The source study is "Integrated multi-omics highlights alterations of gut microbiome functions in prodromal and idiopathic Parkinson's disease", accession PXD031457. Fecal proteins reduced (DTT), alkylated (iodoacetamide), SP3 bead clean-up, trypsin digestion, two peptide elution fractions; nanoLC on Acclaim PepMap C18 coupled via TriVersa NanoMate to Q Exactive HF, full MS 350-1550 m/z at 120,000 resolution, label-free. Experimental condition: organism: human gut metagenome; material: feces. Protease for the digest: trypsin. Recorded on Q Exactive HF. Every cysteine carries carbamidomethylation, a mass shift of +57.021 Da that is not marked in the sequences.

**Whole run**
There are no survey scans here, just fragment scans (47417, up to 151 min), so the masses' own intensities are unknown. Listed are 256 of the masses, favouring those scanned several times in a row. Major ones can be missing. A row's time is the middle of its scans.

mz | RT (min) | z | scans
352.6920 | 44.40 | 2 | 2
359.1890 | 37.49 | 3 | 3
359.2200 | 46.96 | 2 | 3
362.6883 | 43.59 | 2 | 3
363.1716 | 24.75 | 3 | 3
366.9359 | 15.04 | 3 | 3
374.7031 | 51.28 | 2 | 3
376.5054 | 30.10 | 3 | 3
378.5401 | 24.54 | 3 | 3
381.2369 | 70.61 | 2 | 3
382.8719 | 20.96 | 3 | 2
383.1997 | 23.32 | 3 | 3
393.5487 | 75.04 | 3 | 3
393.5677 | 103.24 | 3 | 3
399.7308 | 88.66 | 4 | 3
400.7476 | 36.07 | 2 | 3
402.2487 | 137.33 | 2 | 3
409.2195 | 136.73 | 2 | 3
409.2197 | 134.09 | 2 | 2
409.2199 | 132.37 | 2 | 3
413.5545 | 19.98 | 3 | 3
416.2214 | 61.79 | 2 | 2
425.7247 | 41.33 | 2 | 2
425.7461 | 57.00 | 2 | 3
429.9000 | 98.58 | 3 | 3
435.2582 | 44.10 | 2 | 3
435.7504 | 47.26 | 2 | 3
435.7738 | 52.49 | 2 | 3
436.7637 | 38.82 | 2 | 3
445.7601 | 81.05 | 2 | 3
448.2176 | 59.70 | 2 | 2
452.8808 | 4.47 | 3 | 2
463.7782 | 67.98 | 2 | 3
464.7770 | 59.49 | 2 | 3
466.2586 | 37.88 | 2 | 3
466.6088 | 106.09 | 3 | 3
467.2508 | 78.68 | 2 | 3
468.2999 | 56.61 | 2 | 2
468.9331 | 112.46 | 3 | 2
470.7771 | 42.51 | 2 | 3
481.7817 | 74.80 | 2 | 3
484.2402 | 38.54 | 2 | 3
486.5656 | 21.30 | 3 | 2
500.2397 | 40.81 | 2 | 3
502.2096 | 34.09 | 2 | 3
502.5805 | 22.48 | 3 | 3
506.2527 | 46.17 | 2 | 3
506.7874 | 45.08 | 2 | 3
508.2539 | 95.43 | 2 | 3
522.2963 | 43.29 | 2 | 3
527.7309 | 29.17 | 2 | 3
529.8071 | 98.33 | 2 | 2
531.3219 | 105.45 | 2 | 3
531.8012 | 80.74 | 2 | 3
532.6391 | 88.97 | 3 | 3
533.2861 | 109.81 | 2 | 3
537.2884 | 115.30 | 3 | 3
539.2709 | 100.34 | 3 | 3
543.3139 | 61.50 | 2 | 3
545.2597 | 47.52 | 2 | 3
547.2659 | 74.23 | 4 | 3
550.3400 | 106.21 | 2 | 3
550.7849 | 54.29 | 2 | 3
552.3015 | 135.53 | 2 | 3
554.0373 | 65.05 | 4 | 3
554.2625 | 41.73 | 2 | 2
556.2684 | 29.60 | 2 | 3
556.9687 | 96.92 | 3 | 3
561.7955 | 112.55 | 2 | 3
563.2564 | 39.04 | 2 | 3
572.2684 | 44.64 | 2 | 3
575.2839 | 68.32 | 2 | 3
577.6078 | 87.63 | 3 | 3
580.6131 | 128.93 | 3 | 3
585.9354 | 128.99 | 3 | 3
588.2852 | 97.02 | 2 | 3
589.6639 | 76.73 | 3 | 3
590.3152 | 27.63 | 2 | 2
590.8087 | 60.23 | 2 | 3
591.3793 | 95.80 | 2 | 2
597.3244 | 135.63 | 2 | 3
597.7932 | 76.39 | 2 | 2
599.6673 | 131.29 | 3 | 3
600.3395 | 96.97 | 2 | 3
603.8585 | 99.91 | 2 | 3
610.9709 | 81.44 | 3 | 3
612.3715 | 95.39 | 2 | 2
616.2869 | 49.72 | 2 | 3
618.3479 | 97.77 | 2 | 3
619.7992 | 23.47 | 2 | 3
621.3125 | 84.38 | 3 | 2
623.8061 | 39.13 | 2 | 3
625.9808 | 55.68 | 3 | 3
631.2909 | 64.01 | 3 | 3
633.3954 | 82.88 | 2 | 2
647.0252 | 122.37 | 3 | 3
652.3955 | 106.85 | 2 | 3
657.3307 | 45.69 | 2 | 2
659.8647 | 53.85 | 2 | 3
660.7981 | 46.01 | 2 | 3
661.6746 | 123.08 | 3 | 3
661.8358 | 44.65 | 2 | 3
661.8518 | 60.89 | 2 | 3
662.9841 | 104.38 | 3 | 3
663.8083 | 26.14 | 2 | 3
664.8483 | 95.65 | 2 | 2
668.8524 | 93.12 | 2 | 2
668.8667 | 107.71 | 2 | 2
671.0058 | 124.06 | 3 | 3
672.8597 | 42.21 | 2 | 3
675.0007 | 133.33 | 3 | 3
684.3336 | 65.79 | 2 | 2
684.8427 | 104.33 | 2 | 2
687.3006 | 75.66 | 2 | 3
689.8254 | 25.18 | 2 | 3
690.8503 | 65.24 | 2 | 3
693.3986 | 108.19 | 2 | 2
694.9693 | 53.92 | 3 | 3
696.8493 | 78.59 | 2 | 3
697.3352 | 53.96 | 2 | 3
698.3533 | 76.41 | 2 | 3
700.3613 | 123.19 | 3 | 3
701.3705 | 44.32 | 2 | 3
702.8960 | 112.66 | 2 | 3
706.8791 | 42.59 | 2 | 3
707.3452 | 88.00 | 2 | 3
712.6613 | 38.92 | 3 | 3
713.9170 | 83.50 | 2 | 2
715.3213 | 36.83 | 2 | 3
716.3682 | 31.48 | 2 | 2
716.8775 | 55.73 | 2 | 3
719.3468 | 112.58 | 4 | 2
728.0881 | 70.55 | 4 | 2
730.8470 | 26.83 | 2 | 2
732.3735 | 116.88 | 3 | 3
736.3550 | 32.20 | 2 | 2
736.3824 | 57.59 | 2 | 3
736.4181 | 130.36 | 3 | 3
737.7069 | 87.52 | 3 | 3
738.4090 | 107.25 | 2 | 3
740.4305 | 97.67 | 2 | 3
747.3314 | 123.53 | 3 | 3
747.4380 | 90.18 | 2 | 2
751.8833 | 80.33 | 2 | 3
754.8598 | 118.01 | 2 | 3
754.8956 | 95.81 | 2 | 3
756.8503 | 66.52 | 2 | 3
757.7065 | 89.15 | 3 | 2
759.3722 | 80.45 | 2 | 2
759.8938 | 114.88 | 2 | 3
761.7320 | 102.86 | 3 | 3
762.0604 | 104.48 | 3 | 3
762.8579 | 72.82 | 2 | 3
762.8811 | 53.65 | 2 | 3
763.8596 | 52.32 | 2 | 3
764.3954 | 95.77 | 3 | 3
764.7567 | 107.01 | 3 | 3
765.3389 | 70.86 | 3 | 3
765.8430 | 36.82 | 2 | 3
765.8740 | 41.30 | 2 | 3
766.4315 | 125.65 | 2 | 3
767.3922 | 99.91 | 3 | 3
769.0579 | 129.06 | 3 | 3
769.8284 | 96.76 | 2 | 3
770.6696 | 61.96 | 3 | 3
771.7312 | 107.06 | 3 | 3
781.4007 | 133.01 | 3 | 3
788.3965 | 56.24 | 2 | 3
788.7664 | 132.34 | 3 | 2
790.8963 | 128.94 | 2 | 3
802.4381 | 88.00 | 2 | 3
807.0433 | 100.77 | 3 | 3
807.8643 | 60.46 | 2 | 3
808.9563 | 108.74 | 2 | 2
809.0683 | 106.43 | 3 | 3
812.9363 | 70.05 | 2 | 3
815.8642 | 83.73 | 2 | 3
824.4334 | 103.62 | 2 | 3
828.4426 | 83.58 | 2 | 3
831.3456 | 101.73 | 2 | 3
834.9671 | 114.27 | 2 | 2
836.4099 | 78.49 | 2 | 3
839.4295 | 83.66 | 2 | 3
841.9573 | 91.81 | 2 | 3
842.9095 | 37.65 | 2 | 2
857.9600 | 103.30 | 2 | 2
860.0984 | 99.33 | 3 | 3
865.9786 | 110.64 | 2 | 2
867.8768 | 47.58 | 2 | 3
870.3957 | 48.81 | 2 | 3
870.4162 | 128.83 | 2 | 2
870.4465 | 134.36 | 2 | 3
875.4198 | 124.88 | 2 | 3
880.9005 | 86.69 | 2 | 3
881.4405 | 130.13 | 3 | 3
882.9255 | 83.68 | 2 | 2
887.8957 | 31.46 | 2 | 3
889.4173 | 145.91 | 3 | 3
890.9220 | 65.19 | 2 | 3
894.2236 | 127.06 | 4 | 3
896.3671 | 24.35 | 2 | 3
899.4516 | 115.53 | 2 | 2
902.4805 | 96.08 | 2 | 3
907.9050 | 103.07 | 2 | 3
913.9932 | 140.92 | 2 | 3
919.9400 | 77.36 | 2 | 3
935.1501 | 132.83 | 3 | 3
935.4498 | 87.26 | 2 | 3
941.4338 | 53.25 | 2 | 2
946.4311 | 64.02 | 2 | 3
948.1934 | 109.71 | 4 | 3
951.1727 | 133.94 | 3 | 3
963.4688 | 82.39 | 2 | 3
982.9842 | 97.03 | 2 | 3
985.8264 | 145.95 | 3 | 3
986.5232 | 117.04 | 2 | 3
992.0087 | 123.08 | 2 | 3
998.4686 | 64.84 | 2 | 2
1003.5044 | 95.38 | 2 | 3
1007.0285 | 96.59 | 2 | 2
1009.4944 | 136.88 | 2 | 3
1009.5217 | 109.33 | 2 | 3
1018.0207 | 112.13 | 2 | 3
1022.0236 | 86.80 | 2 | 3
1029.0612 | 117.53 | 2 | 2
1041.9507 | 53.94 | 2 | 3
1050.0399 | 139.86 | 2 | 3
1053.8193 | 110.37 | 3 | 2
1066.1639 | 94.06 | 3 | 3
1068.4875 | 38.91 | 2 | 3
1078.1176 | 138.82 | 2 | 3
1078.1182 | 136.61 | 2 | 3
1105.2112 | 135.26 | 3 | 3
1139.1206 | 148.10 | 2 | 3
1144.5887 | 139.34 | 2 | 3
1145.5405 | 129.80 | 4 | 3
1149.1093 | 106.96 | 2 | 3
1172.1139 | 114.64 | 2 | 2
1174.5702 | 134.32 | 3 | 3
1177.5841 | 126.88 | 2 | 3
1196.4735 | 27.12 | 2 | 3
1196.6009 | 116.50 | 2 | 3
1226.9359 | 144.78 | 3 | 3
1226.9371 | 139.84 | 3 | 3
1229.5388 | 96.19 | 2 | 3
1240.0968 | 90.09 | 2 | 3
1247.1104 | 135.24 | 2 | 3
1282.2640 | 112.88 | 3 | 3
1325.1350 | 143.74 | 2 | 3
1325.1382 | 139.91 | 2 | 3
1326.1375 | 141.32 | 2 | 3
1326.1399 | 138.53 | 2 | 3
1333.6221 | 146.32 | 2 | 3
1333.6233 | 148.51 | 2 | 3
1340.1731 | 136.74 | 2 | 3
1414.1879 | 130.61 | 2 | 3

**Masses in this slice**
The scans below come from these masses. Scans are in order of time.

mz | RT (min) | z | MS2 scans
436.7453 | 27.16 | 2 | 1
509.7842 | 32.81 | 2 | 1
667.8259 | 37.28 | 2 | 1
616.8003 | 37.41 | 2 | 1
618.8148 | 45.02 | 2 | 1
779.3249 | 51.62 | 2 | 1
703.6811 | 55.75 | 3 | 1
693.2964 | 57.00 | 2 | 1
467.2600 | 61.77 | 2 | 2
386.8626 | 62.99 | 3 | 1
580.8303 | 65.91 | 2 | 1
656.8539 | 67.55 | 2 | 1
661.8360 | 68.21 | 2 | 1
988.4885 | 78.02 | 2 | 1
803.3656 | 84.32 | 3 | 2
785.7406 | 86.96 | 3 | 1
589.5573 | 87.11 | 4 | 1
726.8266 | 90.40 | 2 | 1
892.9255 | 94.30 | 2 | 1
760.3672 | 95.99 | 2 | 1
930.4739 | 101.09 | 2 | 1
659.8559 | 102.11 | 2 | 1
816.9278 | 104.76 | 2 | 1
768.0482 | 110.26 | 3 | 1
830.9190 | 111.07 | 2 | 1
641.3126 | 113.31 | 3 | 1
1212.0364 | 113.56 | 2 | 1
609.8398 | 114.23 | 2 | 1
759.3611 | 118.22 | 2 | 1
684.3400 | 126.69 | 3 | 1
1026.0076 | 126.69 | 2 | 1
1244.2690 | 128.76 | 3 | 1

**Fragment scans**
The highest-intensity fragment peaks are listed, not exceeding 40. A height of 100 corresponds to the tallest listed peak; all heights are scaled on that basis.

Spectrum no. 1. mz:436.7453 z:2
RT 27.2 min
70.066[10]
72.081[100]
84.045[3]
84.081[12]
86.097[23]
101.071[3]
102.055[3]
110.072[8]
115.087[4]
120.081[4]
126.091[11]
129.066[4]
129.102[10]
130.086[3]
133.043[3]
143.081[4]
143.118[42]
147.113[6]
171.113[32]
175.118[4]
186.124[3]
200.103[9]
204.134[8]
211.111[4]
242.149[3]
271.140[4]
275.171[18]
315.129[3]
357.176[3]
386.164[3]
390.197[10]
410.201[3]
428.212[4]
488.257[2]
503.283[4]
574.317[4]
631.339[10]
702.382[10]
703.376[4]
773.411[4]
ID: VAAGALDAGK (99%)
Peak identities: 72.081 [imm. V] | 84.081 [imm. K-NH3] | 86.097 [imm. L/I] | 101.071 [internal-AG-CO] | 115.087 [internal-AA-CO] | 129.066 [internal-AG] | 129.102 [y1-H2O] | 130.086 [y1-NH3] | 143.081 [internal-AA] | 143.118 [a2] | 147.113 [y1] | 171.113 [b2] | 186.124 [y2-H2O] | 200.103 [internal-AAG] | 204.134 [y2] | 242.149 [b3] | 271.140 [internal-AAGA] | 275.171 [y3] | 357.176 [internal-GALD] | 390.197 [y4] | 503.283 [y5] | 574.317 [y6] | 631.339 [y7] | 702.382 [y8] | 773.411 [y9]

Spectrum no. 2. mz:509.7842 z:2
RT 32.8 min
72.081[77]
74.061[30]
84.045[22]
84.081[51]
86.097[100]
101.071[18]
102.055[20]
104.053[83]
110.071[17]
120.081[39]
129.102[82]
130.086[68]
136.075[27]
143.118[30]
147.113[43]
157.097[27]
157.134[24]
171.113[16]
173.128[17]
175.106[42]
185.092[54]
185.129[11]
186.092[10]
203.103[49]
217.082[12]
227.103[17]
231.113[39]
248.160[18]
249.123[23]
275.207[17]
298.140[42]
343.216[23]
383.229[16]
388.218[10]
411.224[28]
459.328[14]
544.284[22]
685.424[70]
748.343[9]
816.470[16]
ID: TTMPEALKK (99%)
Peak identities: 74.061 [a1] | 84.045 [imm. E-H2O] | 84.081 [imm. K-NH3] | 86.097 [imm. L/I] | 102.055 [imm. E] | 104.053 [imm. M] | 129.102 [y1-H2O] | 130.086 [y1-NH3] | 147.113 [y1] | 157.134 [internal-AL-CO] | 175.106 [a2] | 185.092 [b2-H2O] | 185.129 [internal-AL] | 203.103 [b2] | 227.103 [internal-PE] | 275.207 [y2] | 298.140 [internal-PEA] | 343.216 [y6++] | 411.224 [internal-PEAL] | 459.328 [y4] | 685.424 [y6] | 816.470 [y7]

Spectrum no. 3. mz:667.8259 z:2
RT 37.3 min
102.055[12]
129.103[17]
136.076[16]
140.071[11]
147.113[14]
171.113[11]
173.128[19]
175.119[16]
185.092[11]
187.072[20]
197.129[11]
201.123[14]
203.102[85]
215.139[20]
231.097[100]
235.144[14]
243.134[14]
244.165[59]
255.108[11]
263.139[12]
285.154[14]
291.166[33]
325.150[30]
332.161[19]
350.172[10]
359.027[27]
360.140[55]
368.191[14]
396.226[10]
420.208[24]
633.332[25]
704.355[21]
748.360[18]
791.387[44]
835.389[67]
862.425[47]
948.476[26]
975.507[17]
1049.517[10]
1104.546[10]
ID: TEELASGNIESGK (99%)
Peak identities: 102.055 [imm. E] | 129.103 [y1-H2O] | 147.113 [y1] | 203.102 [a2] | 215.139 [internal-EL-CO] | 231.097 [b2] | 243.134 [internal-EL] | 285.154 [internal-GNI] | 291.166 [y3] | 360.140 [b3] | 420.208 [y4] | 704.355 [y7] | 791.387 [y8] | 862.425 [y9] | 975.507 [y10] | 1104.546 [y11]

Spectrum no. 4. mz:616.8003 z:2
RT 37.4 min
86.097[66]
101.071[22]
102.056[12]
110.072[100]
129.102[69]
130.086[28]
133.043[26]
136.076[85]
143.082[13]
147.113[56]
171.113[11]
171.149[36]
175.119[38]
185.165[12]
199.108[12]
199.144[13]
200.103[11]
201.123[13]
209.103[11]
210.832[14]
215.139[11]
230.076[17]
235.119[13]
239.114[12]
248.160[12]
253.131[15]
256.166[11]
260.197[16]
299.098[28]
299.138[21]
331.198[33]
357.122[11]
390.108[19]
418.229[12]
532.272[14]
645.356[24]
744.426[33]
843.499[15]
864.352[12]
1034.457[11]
ID: DNCVVLNSPSK (99%)
Peak identities: 86.097 [imm. L/I] | 129.102 [y1-H2O] | 130.086 [y1-NH3] | 133.043 [imm. C(cam)] | 147.113 [y1] | 230.076 [b2] | 331.198 [y3] | 390.108 [b3] | 418.229 [y4] | 532.272 [y5] | 645.356 [y6] | 744.426 [y7] | 843.499 [y8]

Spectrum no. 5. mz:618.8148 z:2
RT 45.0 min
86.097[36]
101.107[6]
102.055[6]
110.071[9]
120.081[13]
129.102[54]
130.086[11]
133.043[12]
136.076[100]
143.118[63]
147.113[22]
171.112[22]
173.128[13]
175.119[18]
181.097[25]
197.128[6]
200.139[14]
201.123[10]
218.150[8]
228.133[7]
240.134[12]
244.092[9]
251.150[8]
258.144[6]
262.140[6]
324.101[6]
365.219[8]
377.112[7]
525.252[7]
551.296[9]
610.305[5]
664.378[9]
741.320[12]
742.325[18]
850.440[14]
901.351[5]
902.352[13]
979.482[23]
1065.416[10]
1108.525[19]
ID: KEEGELSFAAR (99%)
Peak identities: 86.097 [imm. L/I] | 101.107 [a1] | 102.055 [imm. E] | 120.081 [imm. F] | 175.119 [y1] | 240.134 [b2-H2O] | 258.144 [b2] | 551.296 [y5] | 610.305 [p-NH3++] | 664.378 [y6] | 850.440 [y8] | 979.482 [y9] | 1108.525 [y10]

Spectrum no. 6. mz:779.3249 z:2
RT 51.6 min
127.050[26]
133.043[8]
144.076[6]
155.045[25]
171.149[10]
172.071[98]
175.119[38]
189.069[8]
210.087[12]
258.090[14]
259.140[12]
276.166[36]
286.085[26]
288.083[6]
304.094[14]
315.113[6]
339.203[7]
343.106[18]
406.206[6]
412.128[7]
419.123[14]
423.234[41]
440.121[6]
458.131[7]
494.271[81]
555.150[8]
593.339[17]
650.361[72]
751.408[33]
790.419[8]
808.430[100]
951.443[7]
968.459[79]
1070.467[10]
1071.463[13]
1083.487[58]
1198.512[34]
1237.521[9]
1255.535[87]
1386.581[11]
ID: GNMGDDCGTGVAFTR (99%)
Peak identities: 133.043 [imm. C(cam)] | 144.076 [a2] | 155.045 [b2-NH3] | 172.071 [b2] | 175.119 [y1] | 189.069 [internal-MG] | 259.140 [y2-NH3] | 276.166 [y2] | 286.085 [b3-NH3] | 288.083 [internal-GDD] | 304.094 [internal-MGD] | 343.106 [b4-NH3] | 406.206 [y3-NH3] | 419.123 [internal-MGDD] | 423.234 [y3] | 458.131 [b5-NH3] | 494.271 [y4] | 593.339 [y5] | 650.361 [y6] | 751.408 [y7] | 790.419 [y8-H2O] | 808.430 [y8] | 968.459 [y9] | 1083.487 [y10] | 1198.512 [y11] | 1237.521 [y12-H2O] | 1255.535 [y12] | 1386.581 [y13]

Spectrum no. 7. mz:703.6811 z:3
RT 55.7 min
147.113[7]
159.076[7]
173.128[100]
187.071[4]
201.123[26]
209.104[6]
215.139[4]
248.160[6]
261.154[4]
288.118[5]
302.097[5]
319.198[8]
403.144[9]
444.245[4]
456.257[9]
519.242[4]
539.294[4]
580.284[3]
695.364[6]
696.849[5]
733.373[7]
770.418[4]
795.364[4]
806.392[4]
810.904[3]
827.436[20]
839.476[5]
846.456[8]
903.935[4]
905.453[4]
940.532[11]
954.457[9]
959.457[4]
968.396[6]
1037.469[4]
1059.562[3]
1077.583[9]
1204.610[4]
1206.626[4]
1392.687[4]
ID: TVTGEDIDAEHLGGASVHATK picked at isotope +1 (99%)
Peak identities: 147.113 [y1] | 159.076 [internal-TG] | 173.128 [a2] | 187.071 [internal-GE] | 201.123 [b2] | 209.104 [internal-HA] | 248.160 [y2] | 288.118 [internal-TGE] | 302.097 [internal-GED] | 319.198 [y3] | 403.144 [internal-TGED] | 456.257 [y4] | 539.294 [y11++] | 696.849 [y14++] | 770.418 [y8] | 810.904 [y16++] | 827.436 [y9] | 903.935 [y18++] | 954.457 [y19++] | 1059.562 [y11-H2O] | 1077.583 [y11] | 1206.626 [y12] | 1392.687 [y14]

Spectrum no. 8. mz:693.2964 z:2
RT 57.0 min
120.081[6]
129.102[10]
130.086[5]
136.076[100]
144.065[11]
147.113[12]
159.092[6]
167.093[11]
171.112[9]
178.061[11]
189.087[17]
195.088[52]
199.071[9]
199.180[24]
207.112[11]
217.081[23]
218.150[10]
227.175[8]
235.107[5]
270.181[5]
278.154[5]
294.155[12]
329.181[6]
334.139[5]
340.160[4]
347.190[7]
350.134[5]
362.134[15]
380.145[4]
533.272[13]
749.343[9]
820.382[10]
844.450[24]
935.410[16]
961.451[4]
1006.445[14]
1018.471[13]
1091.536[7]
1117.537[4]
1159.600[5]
ID: DTYADASEWEAK (99%)
Peak identities: 129.102 [y1-H2O] | 130.086 [y1-NH3] | 136.076 [imm. Y] | 147.113 [y1] | 159.092 [imm. W] | 189.087 [a2] | 199.071 [b2-H2O] | 207.112 [internal-YA-CO] | 217.081 [b2] | 218.150 [y2] | 235.107 [internal-YA] | 329.181 [y3-H2O] | 347.190 [y3] | 350.134 [internal-YAD] | 362.134 [b3-H2O] | 380.145 [b3] | 533.272 [y4] | 749.343 [y6] | 820.382 [y7] | 935.410 [y8] | 1006.445 [y9]

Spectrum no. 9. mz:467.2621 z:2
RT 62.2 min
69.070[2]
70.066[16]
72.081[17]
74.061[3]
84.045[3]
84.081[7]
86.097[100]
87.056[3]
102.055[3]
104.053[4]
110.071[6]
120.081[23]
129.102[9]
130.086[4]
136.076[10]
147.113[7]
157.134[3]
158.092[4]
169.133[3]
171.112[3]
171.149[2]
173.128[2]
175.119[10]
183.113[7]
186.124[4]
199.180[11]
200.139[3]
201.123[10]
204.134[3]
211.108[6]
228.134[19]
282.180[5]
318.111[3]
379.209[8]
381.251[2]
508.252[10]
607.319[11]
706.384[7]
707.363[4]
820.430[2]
ID: LNVVEGFR (99%)
Peak identities: 72.081 [imm. V] | 84.045 [imm. E-H2O] | 86.097 [imm. L/I] | 87.056 [imm. N] | 102.055 [imm. E] | 120.081 [imm. F] | 158.092 [y1-NH3] | 175.119 [y1] | 200.139 [a2] | 211.108 [b2-NH3] | 228.134 [b2] | 379.209 [y3] | 508.252 [y4] | 607.319 [y5] | 706.384 [y6] | 820.430 [y7]

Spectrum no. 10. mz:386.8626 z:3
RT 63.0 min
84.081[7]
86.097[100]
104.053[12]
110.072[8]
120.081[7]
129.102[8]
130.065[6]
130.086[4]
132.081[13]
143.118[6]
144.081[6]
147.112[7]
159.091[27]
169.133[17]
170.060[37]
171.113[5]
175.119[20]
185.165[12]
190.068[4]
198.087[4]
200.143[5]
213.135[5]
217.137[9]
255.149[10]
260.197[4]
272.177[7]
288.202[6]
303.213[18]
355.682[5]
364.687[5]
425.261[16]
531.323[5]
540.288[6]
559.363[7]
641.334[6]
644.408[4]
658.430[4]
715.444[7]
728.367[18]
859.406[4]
ID: WLMSTDHLR (99%)
Peak identities: 86.097 [imm. L/I] | 104.053 [imm. M] | 110.072 [imm. H] | 159.091 [imm. W] | 175.119 [y1] | 213.135 [y3++] | 272.177 [a2] | 288.202 [y2] | 355.682 [y6-H2O++] | 364.687 [y6++] | 425.261 [y3] | 540.288 [y4] | 641.334 [y5] | 728.367 [y6] | 859.406 [y7]

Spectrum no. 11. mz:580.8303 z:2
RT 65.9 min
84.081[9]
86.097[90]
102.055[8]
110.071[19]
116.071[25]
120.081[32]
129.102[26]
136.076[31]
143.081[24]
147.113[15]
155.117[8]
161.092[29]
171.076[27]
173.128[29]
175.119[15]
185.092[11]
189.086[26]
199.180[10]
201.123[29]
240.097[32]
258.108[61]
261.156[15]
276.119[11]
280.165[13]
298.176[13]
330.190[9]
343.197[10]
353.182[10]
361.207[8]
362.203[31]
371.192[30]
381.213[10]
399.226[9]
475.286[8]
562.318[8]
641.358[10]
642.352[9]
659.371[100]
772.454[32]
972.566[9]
ID: STSILPSITNK (99%)
Peak identities: 84.081 [imm. K-NH3] | 86.097 [imm. L/I] | 129.102 [y1-H2O] | 147.113 [y1] | 161.092 [a2] | 171.076 [b2-H2O] | 173.128 [internal-SI-CO] | 185.092 [internal-PS] | 189.086 [b2] | 201.123 [internal-SI] | 258.108 [b3-H2O] | 261.156 [y2] | 276.119 [b3] | 280.165 [internal-LPS-H2O] | 298.176 [internal-LPS] | 330.190 [y6++] | 362.203 [y3] | 371.192 [b4-H2O] | 399.226 [internal-PSIT] | 475.286 [y4] | 562.318 [y5] | 641.358 [y6-H2O] | 659.371 [y6] | 772.454 [y7] | 972.566 [y9]

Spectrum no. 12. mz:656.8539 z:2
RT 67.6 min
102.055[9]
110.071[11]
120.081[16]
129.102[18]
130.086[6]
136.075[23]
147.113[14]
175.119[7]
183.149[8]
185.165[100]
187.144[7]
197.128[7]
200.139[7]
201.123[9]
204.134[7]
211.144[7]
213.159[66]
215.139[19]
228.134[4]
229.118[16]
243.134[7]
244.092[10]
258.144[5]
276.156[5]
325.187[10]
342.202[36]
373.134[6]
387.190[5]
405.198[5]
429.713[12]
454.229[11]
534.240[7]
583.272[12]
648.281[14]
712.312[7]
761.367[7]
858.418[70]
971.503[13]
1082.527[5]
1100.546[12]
ID: IVELPLNEEEK (99%)
Peak identities: 102.055 [imm. E] | 129.102 [y1-H2O] | 130.086 [y1-NH3] | 147.113 [y1] | 183.149 [internal-LP-CO] | 185.165 [a2] | 200.139 [internal-LN-CO] | 201.123 [internal-VE-CO] | 211.144 [internal-LP] | 213.159 [b2] | 215.139 [internal-EL-CO] | 228.134 [internal-LN] | 229.118 [internal-VE] | 243.134 [internal-EL] | 244.092 [internal-NE] | 258.144 [y2-H2O] | 276.156 [y2] | 325.187 [internal-PLN] | 342.202 [b3] | 373.134 [internal-NEE] | 387.190 [y3-H2O] | 405.198 [y3] | 429.713 [y7++] | 454.229 [internal-PLNE] | 534.240 [y4] | 583.272 [internal-PLNEE] | 648.281 [y5] | 712.312 [internal-PLNEEE] | 761.367 [y6] | 858.418 [y7] | 971.503 [y8] | 1082.527 [y9-H2O] | 1100.546 [y9]

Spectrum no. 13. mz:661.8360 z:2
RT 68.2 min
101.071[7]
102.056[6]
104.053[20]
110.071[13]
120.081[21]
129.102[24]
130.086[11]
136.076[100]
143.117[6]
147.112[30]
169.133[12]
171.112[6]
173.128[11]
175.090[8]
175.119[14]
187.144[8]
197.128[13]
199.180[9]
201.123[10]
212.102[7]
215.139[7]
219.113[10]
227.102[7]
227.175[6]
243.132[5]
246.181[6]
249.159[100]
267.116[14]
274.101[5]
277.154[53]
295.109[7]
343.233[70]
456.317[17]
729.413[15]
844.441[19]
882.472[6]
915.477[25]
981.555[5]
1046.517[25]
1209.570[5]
ID: IYMADGSELPVK (99%)
Peak identities: 102.056 [imm. E] | 104.053 [imm. M] | 129.102 [y1-H2O] | 130.086 [y1-NH3] | 136.076 [imm. Y] | 147.112 [y1] | 169.133 [internal-PV-CO] | 197.128 [internal-PV] | 215.139 [internal-EL-CO] | 243.132 [internal-EL] | 246.181 [y2] | 249.159 [a2] | 267.116 [internal-YM-CO] | 274.101 [internal-GSE] | 277.154 [b2] | 295.109 [internal-YM] | 343.233 [y3] | 456.317 [y4] | 729.413 [y7] | 844.441 [y8] | 915.477 [y9] | 1046.517 [y10] | 1209.570 [y11]

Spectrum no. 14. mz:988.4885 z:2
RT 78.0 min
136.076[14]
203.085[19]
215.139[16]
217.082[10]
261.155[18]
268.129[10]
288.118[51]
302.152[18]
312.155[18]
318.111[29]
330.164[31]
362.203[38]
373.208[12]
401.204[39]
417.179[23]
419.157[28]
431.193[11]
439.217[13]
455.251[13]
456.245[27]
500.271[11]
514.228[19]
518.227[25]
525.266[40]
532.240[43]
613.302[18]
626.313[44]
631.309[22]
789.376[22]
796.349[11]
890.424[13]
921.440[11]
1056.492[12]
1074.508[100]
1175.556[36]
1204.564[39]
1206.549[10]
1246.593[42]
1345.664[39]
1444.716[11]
ID: LTDAMVVVSPSSYTYTGGK (99%)
Peak identities: 136.076 [imm. Y] | 203.085 [internal-AM] | 215.139 [b2] | 217.082 [internal-TD] | 261.155 [y3] | 288.118 [internal-TDA] | 302.152 [internal-AMV] | 312.155 [b3-H2O] | 318.111 [internal-DAM] | 330.164 [b3] | 362.203 [y4] | 373.208 [a4] | 401.204 [b4] | 417.179 [internal-DAMV] | 419.157 [internal-TDAM] | 514.228 [b5-H2O] | 525.266 [y5] | 532.240 [b5] | 613.302 [b6-H2O] | 626.313 [y6] | 631.309 [b6] | 789.376 [y7] | 1246.593 [y12] | 1345.664 [y13]

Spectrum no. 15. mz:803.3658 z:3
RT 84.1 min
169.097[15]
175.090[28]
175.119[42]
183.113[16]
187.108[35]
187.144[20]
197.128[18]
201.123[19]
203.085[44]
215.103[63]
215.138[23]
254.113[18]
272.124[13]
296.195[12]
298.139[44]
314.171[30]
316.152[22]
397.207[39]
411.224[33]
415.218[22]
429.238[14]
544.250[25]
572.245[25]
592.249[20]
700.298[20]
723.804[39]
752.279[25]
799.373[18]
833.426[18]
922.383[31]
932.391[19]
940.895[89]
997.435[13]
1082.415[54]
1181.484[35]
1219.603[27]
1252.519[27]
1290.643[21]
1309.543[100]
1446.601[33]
ID: VDVTLPSSYHGAVCGLCGNMDR (99%)
Peak identities: 175.119 [y1] | 183.113 [internal-VT-H2O] | 187.108 [a2] | 187.144 [internal-TL-CO] | 197.128 [internal-TL-H2O] | 201.123 [internal-VT] | 215.103 [b2] | 215.138 [internal-TL] | 254.113 [internal-PSS-H2O] | 272.124 [internal-PSS] | 298.139 [internal-DVT-H2O] | 314.171 [b3] | 316.152 [internal-DVT] | 397.207 [b4-H2O] | 415.218 [b4] | 572.245 [internal-PSSYH] | 592.249 [y5] | 723.804 [y13++] | 752.279 [y6] | 922.383 [y8] | 940.895 [y17++] | 997.435 [y18++] | 1082.415 [y9] | 1181.484 [y10] | 1252.519 [y11] | 1309.543 [y12] | 1446.601 [y13]

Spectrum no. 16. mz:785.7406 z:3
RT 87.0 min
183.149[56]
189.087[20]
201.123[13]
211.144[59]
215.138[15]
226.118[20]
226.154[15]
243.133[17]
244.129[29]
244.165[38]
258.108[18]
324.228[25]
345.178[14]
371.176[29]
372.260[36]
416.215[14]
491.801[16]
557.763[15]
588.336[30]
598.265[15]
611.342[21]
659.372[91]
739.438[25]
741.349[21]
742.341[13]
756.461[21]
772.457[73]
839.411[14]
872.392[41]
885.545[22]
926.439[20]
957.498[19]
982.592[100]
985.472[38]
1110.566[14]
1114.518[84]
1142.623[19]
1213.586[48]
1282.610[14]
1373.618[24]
ID: TSSLQSHMLEVCPLIATDKPK (99%)
Peak identities: 183.149 [internal-PL-CO] | 189.087 [b2] | 201.123 [internal-SL] | 211.144 [internal-PL] | 215.138 [internal-LE-CO] | 226.154 [y2-H2O] | 243.133 [internal-LE] | 244.129 [internal-DK] | 244.165 [y2] | 258.108 [b3-H2O] | 324.228 [internal-PLI] | 345.178 [internal-TDK] | 371.176 [b7++] | 372.260 [y3] | 416.215 [internal-SSLQ] | 491.801 [y9++] | 557.763 [b10++] | 588.336 [y5] | 611.342 [internal-PLIATD] | 659.372 [y6] | 741.349 [b7] | 772.457 [y7] | 872.392 [b8] | 885.545 [y8] | 982.592 [y9] | 985.472 [b9] | 1114.518 [b10] | 1142.623 [y10] | 1213.586 [b11] | 1373.618 [b12]

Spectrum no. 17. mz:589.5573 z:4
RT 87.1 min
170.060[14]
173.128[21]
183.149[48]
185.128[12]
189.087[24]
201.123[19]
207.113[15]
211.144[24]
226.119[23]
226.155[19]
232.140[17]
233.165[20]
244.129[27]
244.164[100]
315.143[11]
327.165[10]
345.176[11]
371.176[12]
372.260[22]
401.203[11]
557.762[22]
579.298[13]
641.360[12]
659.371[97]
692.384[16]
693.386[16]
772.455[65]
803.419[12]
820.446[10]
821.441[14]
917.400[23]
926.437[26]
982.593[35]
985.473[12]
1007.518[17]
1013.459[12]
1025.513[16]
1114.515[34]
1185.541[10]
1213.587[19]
The same neutral mass as scan 16, at another charge and at about the same time. The peaks in common include that scan's b10, b10++, b11, y2, y3, y6, y7 and y9.
ID: TSSLQSHMLEVCPLIATDKPK (99%)
Peak identities: 173.128 [internal-SL-CO] | 183.149 [internal-PL-CO] | 185.128 [internal-IA] | 189.087 [b2] | 201.123 [internal-SL] | 211.144 [internal-PL] | 226.155 [y2-H2O] | 244.129 [internal-DK] | 244.164 [y2] | 327.165 [internal-TDK-H2O] | 345.176 [internal-TDK] | 371.176 [b7++] | 372.260 [y3] | 401.203 [internal-IATD] | 557.762 [b10++] | 641.360 [y6-H2O] | 659.371 [y6] | 772.455 [y7] | 982.593 [y9] | 985.473 [b9] | 1114.515 [b10] | 1213.587 [b11]

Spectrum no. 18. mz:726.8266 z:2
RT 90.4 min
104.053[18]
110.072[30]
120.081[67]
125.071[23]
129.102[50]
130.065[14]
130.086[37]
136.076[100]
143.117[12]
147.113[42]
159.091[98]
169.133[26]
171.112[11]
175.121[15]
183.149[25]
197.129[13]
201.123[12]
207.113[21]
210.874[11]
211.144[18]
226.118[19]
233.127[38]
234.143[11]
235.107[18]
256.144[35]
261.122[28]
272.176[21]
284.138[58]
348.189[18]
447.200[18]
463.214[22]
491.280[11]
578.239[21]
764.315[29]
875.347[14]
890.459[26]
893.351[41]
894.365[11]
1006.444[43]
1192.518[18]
ID: YPWIEWDDNSK (99%)
Peak identities: 129.102 [y1-H2O] | 130.086 [y1-NH3] | 136.076 [imm. Y] | 147.113 [y1] | 159.091 [imm. W] | 233.127 [a2] | 234.143 [y2] | 256.144 [internal-PW-CO] | 261.122 [b2] | 284.138 [internal-PW] | 348.189 [y3] | 447.200 [b3] | 463.214 [y4] | 578.239 [y5] | 764.315 [y6] | 875.347 [y7-H2O] | 893.351 [y7] | 1006.444 [y8] | 1192.518 [y9]

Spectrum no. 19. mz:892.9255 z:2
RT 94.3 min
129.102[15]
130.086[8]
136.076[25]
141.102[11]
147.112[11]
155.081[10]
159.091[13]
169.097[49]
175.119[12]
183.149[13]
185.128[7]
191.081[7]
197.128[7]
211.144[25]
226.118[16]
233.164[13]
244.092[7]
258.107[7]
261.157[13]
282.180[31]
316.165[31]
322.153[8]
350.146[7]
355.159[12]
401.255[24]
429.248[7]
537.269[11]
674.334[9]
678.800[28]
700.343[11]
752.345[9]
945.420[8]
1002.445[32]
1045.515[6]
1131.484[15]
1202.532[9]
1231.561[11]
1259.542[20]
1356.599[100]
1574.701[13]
ID: IPAFPGAEGGGM[+15.9949]FTFGGR (99%)
Peak identities: 141.102 [internal-PA-CO] | 155.081 [internal-PG] | 169.097 [internal-PA] | 175.119 [y1] | 183.149 [a2] | 211.144 [b2] | 226.118 [internal-PGA] | 244.092 [internal-EGG] | 258.107 [internal-GAE] | 282.180 [b3] | 316.165 [internal-PAF] | 355.159 [internal-PGAE] | 401.255 [a4] | 429.248 [b4] | 537.269 [y5] | 678.800 [y14++] | 752.345 [y15++] | 945.420 [y9] | 1002.445 [y10] | 1131.484 [y11] | 1202.532 [y12] | 1259.542 [y13] | 1356.599 [y14] | 1574.701 [y16]

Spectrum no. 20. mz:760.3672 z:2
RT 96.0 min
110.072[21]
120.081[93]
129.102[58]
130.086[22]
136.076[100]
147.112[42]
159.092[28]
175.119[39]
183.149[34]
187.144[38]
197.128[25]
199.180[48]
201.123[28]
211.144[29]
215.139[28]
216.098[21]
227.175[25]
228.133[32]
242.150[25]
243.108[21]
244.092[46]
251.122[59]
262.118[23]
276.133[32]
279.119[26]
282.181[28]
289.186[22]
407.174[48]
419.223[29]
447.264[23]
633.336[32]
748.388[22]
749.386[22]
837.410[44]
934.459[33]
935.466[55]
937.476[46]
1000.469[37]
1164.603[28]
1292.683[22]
ID: MFQLYGFSAADAAK (90%)
Peak identities: 120.081 [imm. F] | 129.102 [y1-H2O] | 130.086 [y1-NH3] | 136.076 [imm. Y] | 147.112 [y1] | 201.123 [y2-NH3] | 251.122 [a2] | 279.119 [b2] | 289.186 [y3] | 407.174 [b3] | 837.410 [y9] | 1000.469 [y10]

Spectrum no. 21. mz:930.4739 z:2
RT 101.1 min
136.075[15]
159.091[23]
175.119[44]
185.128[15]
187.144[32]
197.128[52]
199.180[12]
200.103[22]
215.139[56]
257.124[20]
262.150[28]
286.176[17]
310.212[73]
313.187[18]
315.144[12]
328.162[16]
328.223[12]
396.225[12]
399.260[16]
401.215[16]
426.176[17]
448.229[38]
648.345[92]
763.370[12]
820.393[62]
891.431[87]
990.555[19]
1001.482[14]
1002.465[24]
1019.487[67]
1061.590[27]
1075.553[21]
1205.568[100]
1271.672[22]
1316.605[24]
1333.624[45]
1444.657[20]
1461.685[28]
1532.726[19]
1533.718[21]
ID: ITLAQQWQAGDSIWSR (99%)
Peak identities: 159.091 [imm. W] | 175.119 [y1] | 185.128 [internal-LA] | 187.144 [a2] | 197.128 [b2-H2O] | 200.103 [internal-AQ] | 215.139 [b2] | 257.124 [internal-QQ] | 262.150 [y2] | 286.176 [internal-TLA] | 310.212 [b3-H2O] | 313.187 [internal-LAQ] | 315.144 [internal-QW] | 328.162 [internal-AQQ] | 328.223 [b3] | 399.260 [b4] | 448.229 [y3] | 648.345 [y5] | 763.370 [y6] | 820.393 [y7] | 891.431 [y8] | 1001.482 [y9-H2O] | 1002.465 [y9-NH3] | 1019.487 [y9] | 1205.568 [y10] | 1316.605 [y11-NH3] | 1333.624 [y11] | 1444.657 [y12-NH3] | 1461.685 [y12] | 1532.726 [y13] | 1533.718 [y13 M+1]

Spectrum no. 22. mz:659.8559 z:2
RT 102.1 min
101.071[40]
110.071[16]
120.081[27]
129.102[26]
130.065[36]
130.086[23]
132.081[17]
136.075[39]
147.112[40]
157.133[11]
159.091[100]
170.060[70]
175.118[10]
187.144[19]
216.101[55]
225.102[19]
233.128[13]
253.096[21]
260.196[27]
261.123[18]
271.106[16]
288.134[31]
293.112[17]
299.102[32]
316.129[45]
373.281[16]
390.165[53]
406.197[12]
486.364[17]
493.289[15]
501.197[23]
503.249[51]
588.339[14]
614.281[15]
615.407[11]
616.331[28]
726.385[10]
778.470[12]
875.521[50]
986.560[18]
ID: WEQPYELLLK (99%)
Peak identities: 101.071 [imm. Q] | 129.102 [y1-H2O] | 130.086 [y1-NH3] | 136.075 [imm. Y] | 147.112 [y1] | 159.091 [imm. W] | 260.196 [y2] | 288.134 [a2] | 316.129 [b2] | 373.281 [y3] | 390.165 [internal-PYE] | 406.197 [internal-YEL] | 486.364 [y4] | 493.289 [y8-H2O++] | 503.249 [internal-PYEL] | 615.407 [y5] | 616.331 [internal-PYELL] | 778.470 [y6] | 875.521 [y7] | 986.560 [y8-NH3]

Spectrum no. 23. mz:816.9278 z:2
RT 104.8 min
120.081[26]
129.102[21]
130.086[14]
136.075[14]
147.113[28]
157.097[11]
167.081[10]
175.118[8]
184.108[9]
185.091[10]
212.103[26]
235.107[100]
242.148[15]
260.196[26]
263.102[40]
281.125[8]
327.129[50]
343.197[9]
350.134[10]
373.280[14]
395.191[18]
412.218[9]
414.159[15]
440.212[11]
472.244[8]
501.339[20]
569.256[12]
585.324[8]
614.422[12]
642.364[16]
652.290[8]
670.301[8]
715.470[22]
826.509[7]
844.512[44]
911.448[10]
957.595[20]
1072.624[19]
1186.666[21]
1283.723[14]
ID: DFSPNDIETIQILK (99%)
Peak identities: 120.081 [imm. F] | 129.102 [y1-H2O] | 130.086 [y1-NH3] | 147.113 [y1] | 157.097 [internal-SP-CO] | 167.081 [internal-SP-H2O] | 184.108 [internal-PN-CO] | 185.091 [internal-SP] | 212.103 [internal-PN] | 235.107 [a2] | 242.148 [internal-IQ] | 260.196 [y2] | 263.102 [b2] | 327.129 [internal-PND] | 343.197 [internal-TIQ] | 350.134 [b3] | 373.280 [y3] | 414.159 [internal-SPND] | 440.212 [internal-PNDI] | 501.339 [y4] | 569.256 [internal-PNDIE] | 585.324 [y10-NH3++] | 614.422 [y5] | 642.364 [y11++] | 670.301 [internal-PNDIET] | 715.470 [y6] | 826.509 [y7-H2O] | 844.512 [y7] | 957.595 [y8] | 1072.624 [y9] | 1186.666 [y10] | 1283.723 [y11]

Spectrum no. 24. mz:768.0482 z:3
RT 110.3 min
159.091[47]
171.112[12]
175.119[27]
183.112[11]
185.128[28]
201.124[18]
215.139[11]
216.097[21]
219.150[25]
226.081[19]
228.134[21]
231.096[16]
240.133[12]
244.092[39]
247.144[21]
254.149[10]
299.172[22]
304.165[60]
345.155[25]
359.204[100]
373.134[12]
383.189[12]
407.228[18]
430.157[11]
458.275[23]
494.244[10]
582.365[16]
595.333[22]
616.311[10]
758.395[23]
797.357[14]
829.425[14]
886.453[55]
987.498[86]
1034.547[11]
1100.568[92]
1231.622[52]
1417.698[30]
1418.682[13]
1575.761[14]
ID: ALNEEGISAWMLTGAYHVPSR (99%)
Peak identities: 159.091 [imm. W] | 171.112 [internal-GI] | 175.119 [y1] | 183.112 [internal-IS-H2O] | 185.128 [b2] | 201.124 [internal-IS] | 215.139 [internal-LT] | 216.097 [internal-NE-CO] | 226.081 [internal-NE-H2O] | 228.134 [internal-LN] | 244.092 [internal-NE] | 299.172 [b3] | 345.155 [internal-SAW] | 359.204 [y3] | 373.134 [internal-NEE] | 430.157 [internal-NEEG] | 458.275 [y4] | 494.244 [y9++] | 595.333 [y5] | 616.311 [y11++] | 758.395 [y6] | 797.357 [b8-NH3] | 829.425 [y7] | 886.453 [y8] | 987.498 [y9] | 1100.568 [y10] | 1231.622 [y11] | 1417.698 [y12] | 1575.761 [y14]

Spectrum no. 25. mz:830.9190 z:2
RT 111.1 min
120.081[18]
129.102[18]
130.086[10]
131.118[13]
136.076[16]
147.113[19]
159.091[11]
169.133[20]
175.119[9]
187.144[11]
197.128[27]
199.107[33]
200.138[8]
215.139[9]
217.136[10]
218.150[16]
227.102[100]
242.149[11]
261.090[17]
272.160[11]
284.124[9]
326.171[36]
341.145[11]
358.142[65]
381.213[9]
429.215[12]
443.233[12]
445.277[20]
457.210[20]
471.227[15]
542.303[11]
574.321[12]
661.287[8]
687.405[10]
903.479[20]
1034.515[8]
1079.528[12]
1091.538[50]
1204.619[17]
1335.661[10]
ID: VPEMIGMSELENLAK (99%)
Peak identities: 129.102 [y1-H2O] | 130.086 [y1-NH3] | 147.113 [y1] | 169.133 [a2] | 197.128 [b2] | 199.107 [internal-PE-CO] | 200.138 [y2-H2O] | 218.150 [y2] | 227.102 [internal-PE] | 261.090 [internal-EM] | 326.171 [b3] | 358.142 [internal-PEM] | 429.215 [a4] | 443.233 [y8-H2O++] | 445.277 [y4] | 457.210 [b4] | 471.227 [internal-PEMI] | 574.321 [y5] | 687.405 [y6] | 903.479 [y8] | 1034.515 [y9] | 1091.538 [y10] | 1204.619 [y11] | 1335.661 [y12]

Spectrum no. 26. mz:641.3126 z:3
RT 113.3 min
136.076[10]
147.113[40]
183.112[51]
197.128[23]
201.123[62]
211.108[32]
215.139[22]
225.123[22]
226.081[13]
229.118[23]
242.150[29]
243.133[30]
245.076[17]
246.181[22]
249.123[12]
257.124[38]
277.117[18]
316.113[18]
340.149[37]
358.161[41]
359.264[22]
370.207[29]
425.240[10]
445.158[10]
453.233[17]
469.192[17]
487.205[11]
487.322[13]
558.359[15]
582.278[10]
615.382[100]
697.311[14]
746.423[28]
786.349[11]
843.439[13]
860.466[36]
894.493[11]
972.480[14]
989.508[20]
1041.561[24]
ID: EVELEDAFENMGAQLVK (99%)
Peak identities: 147.113 [y1] | 201.123 [a2] | 211.108 [b2-H2O] | 215.139 [internal-EL-CO] | 225.123 [internal-EL-H2O] | 229.118 [b2] | 242.150 [internal-QL] | 243.133 [internal-EL] | 245.076 [internal-ED] | 246.181 [y2] | 249.123 [internal-FE-CO] | 257.124 [internal-GAQ] | 277.117 [internal-FE] | 316.113 [internal-EDA] | 340.149 [b3-H2O] | 358.161 [b3] | 359.264 [y3] | 370.207 [internal-GAQL] | 453.233 [b4-H2O] | 487.205 [internal-ELED] | 487.322 [y4] | 558.359 [y5] | 582.278 [b5-H2O] | 615.382 [y6] | 746.423 [y7] | 786.349 [b7] | 843.439 [y8-NH3] | 860.466 [y8] | 972.480 [y9-NH3] | 989.508 [y9]

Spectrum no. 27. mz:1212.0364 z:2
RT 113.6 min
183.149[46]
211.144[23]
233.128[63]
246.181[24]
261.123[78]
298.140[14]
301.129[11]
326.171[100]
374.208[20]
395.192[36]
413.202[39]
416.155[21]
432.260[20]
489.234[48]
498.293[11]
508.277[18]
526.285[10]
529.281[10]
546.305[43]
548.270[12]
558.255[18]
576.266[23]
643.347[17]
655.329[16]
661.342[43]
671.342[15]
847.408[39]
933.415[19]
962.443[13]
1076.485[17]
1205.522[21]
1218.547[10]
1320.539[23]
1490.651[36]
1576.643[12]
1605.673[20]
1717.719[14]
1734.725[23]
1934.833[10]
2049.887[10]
ID: YPIDSIEDGLDENDWDNWVK (99%)
Peak identities: 183.149 [internal-PI-CO] | 211.144 [internal-PI] | 233.128 [a2] | 246.181 [y2] | 261.123 [b2] | 301.129 [internal-NW] | 326.171 [internal-PID] | 374.208 [b3] | 413.202 [internal-PIDS] | 416.155 [internal-NDW] | 432.260 [y3] | 489.234 [b4] | 526.285 [internal-PIDSI] | 529.281 [y4-NH3] | 546.305 [y4] | 548.270 [a5] | 558.255 [b5-H2O] | 576.266 [b5] | 655.329 [internal-PIDSIE] | 671.342 [b6-H2O] | 847.408 [y6] | 933.415 [b8] | 962.443 [y7] | 1076.485 [y8] | 1205.522 [y9] | 1218.547 [b11] | 1320.539 [y10] | 1490.651 [y12] | 1576.643 [b14] | 1605.673 [y13] | 1717.719 [y14-NH3] | 1734.725 [y14] | 1934.833 [y16] | 2049.887 [y17]

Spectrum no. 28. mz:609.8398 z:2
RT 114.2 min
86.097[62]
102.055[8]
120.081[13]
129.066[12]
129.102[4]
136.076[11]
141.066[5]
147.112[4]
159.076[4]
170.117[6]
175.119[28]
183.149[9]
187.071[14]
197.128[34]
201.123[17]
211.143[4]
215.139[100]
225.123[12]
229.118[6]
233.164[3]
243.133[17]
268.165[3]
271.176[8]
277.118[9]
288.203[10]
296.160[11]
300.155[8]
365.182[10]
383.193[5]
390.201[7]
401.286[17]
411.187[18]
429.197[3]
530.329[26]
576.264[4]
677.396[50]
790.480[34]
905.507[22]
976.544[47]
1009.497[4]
ID: EIADLFEIIR (99%)
Peak identities: 86.097 [imm. L/I] | 102.055 [a1] | 120.081 [imm. F] | 159.076 [internal-AD-CO] | 175.119 [y1] | 187.071 [internal-AD] | 201.123 [internal-DL-CO] | 215.139 [a2] | 225.123 [b2-H2O] | 229.118 [internal-DL] | 243.133 [b2] | 271.176 [y2-NH3] | 277.118 [internal-FE] | 288.203 [y2] | 296.160 [b3-H2O] | 300.155 [internal-IAD] | 390.201 [internal-LFE] | 401.286 [y3] | 411.187 [b4-H2O] | 429.197 [b4] | 530.329 [y4] | 677.396 [y5] | 790.480 [y6] | 905.507 [y7] | 976.544 [y8]

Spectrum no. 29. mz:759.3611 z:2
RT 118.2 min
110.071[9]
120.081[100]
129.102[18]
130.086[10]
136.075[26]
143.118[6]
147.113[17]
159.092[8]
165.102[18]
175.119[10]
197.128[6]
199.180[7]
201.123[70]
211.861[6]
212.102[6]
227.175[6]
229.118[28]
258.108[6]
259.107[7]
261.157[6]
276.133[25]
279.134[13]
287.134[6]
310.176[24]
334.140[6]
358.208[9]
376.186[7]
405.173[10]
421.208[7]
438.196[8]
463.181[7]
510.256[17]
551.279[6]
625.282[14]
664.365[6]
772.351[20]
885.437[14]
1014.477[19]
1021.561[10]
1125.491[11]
ID: DIFQEIFDAQ[+0.9840]YK (95%)
Peak identities: 120.081 [imm. F] | 129.102 [y1-H2O] | 130.086 [y1-NH3] | 136.075 [imm. Y] | 147.113 [y1] | 201.123 [a2] | 229.118 [b2] | 258.108 [internal-QE] | 261.157 [internal-IF] | 276.133 [internal-FQ] | 310.176 [y2] | 334.140 [internal-FDA] | 376.186 [b3] | 421.208 [y3-H2O] | 463.181 [internal-FDAQ[+0.9840]] | 510.256 [y4] | 625.282 [y5] | 772.351 [y6] | 885.437 [y7] | 1014.477 [y8]

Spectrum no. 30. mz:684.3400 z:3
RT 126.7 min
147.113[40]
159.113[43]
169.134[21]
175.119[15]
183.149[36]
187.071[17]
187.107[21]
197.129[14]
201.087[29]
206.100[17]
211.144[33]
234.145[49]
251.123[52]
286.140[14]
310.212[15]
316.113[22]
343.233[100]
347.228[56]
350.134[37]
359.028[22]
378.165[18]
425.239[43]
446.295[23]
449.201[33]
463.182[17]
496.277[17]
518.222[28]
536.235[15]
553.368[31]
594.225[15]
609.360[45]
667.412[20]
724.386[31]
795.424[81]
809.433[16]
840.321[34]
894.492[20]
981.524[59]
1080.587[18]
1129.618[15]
ID: MFGEEYTLVSVADYVLSK (99%)
Peak identities: 147.113 [y1] | 159.113 [internal-VS-CO] | 187.071 [internal-GE] | 187.107 [internal-VS] | 234.145 [y2] | 251.123 [a2] | 286.140 [internal-VAD] | 316.113 [internal-GEE] | 347.228 [y3] | 350.134 [internal-ADY] | 378.165 [internal-DYV] | 446.295 [y4] | 449.201 [internal-VADY] | 463.182 [internal-FGEE] | 594.225 [b5] | 609.360 [y5] | 724.386 [y6] | 795.424 [y7] | 840.321 [b7-H2O] | 894.492 [y8] | 981.524 [y9] | 1080.587 [y10]
Likely co-fragmented peptide: EALPLVDALFSEVNPIPVK/3 at m/z 684.39, with 201.087 [b2] | 343.233 [y3] | 553.368 [y5] | 667.412 [y6] | 1129.618 [y10]

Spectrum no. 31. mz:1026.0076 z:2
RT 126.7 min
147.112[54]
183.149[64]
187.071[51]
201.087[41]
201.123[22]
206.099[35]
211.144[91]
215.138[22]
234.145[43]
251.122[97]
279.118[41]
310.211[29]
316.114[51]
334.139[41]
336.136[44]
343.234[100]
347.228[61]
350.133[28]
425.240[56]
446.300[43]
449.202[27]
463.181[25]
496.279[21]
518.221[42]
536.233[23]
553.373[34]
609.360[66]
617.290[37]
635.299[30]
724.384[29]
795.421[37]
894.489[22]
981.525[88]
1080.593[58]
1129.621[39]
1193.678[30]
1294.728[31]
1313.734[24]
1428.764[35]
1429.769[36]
Same neutral mass as scan 30, in a different charge state and at about the same time. The peaks in common include that scan's y3, y4, y5, y6, y7, y8, y9 and y10.
ID: MFGEEYTLVSVADYVLSK (99%)
Peak identities: 147.112 [y1] | 187.071 [internal-GE] | 201.123 [internal-LS] | 215.138 [internal-TL] | 234.145 [y2] | 251.122 [a2] | 279.118 [b2] | 316.114 [internal-GEE] | 334.139 [internal-FGE] | 336.136 [b3] | 347.228 [y3] | 350.133 [internal-ADY] | 446.300 [y4] | 449.202 [internal-VADY] | 463.181 [internal-FGEE] | 609.360 [y5] | 724.384 [y6] | 795.421 [y7] | 894.489 [y8] | 981.525 [y9] | 1080.593 [y10] | 1193.678 [y11] | 1294.728 [y12]

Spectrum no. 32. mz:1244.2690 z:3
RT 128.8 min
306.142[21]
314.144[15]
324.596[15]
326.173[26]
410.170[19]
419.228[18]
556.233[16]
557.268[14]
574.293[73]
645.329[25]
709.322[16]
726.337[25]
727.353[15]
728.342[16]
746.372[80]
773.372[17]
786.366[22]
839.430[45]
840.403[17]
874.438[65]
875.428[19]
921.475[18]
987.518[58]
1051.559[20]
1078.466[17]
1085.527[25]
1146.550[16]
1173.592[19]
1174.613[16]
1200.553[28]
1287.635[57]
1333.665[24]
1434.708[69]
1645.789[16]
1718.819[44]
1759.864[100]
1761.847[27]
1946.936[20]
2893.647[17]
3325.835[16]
ID: VLPDN[+0.9840]TQAVIDESSWQWPEVFNWLQTAGNVER picked at isotope +1 (40%); alternatively VLPDNTQAVIDESSWQWPEVFNWLQTAGNVER picked at isotope +2 (25%); alternatively VLPDNTQAVIDESSWQ[+0.9840]WPEVFNWLQTAGNVER picked at isotope +1 (15%); alternatively VLPDNTQ[+0.9840]AVIDESSWQWPEVFNWLQTAGNVER picked at isotope +1 (10%)
Peak identities (best match): 557.268 [y5-NH3] | 574.293 [y5] | 645.329 [y6] | 746.372 [y7] | 840.403 [b8] | 874.438 [y8] | 921.475 [b9-H2O] | 987.518 [y9] | 1173.592 [y10] | 1287.635 [y11] | 1434.708 [y12] | 1645.789 [y14-NH3] | 1759.864 [y15]

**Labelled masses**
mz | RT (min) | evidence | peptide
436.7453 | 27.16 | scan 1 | VAAGALDAGK
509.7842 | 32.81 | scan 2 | TTMPEALKK
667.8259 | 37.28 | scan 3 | TEELASGNIESGK
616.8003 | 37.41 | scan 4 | DNCVVLNSPSK
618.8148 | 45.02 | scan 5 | KEEGELSFAAR
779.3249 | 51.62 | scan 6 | GNMGDDCGTGVAFTR
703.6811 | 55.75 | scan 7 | TVTGEDIDAEHLGGASVHATK picked at isotope +1
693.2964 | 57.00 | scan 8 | DTYADASEWEAK
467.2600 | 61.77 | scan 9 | LNVVEGFR
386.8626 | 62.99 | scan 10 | WLMSTDHLR
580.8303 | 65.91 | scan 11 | STSILPSITNK
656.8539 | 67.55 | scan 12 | IVELPLNEEEK
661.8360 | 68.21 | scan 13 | IYMADGSELPVK
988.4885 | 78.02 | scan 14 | LTDAMVVVSPSSYTYTGGK
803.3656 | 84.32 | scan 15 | VDVTLPSSYHGAVCGLCGNMDR
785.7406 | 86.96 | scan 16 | TSSLQSHMLEVCPLIATDKPK
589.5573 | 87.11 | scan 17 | TSSLQSHMLEVCPLIATDKPK
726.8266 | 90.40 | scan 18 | YPWIEWDDNSK
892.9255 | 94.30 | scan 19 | IPAFPGAEGGGM[+15.9949]FTFGGR
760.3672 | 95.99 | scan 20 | MFQLYGFSAADAAK
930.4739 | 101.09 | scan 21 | ITLAQQWQAGDSIWSR
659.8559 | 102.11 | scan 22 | WEQPYELLLK
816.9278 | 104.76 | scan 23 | DFSPNDIETIQILK
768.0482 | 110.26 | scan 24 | ALNEEGISAWMLTGAYHVPSR
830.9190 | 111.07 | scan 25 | VPEMIGMSELENLAK
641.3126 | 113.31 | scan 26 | EVELEDAFENMGAQLVK
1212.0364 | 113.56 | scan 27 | YPIDSIEDGLDENDWDNWVK
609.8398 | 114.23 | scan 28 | EIADLFEIIR
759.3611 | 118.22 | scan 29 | DIFQEIFDAQ[+0.9840]YK
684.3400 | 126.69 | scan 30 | MFGEEYTLVSVADYVLSK
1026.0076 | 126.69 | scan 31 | MFGEEYTLVSVADYVLSK
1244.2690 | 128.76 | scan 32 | VLPDN[+0.9840]TQAVIDESSWQWPEVFNWLQTAGNVER picked at isotope +1 (uncertain)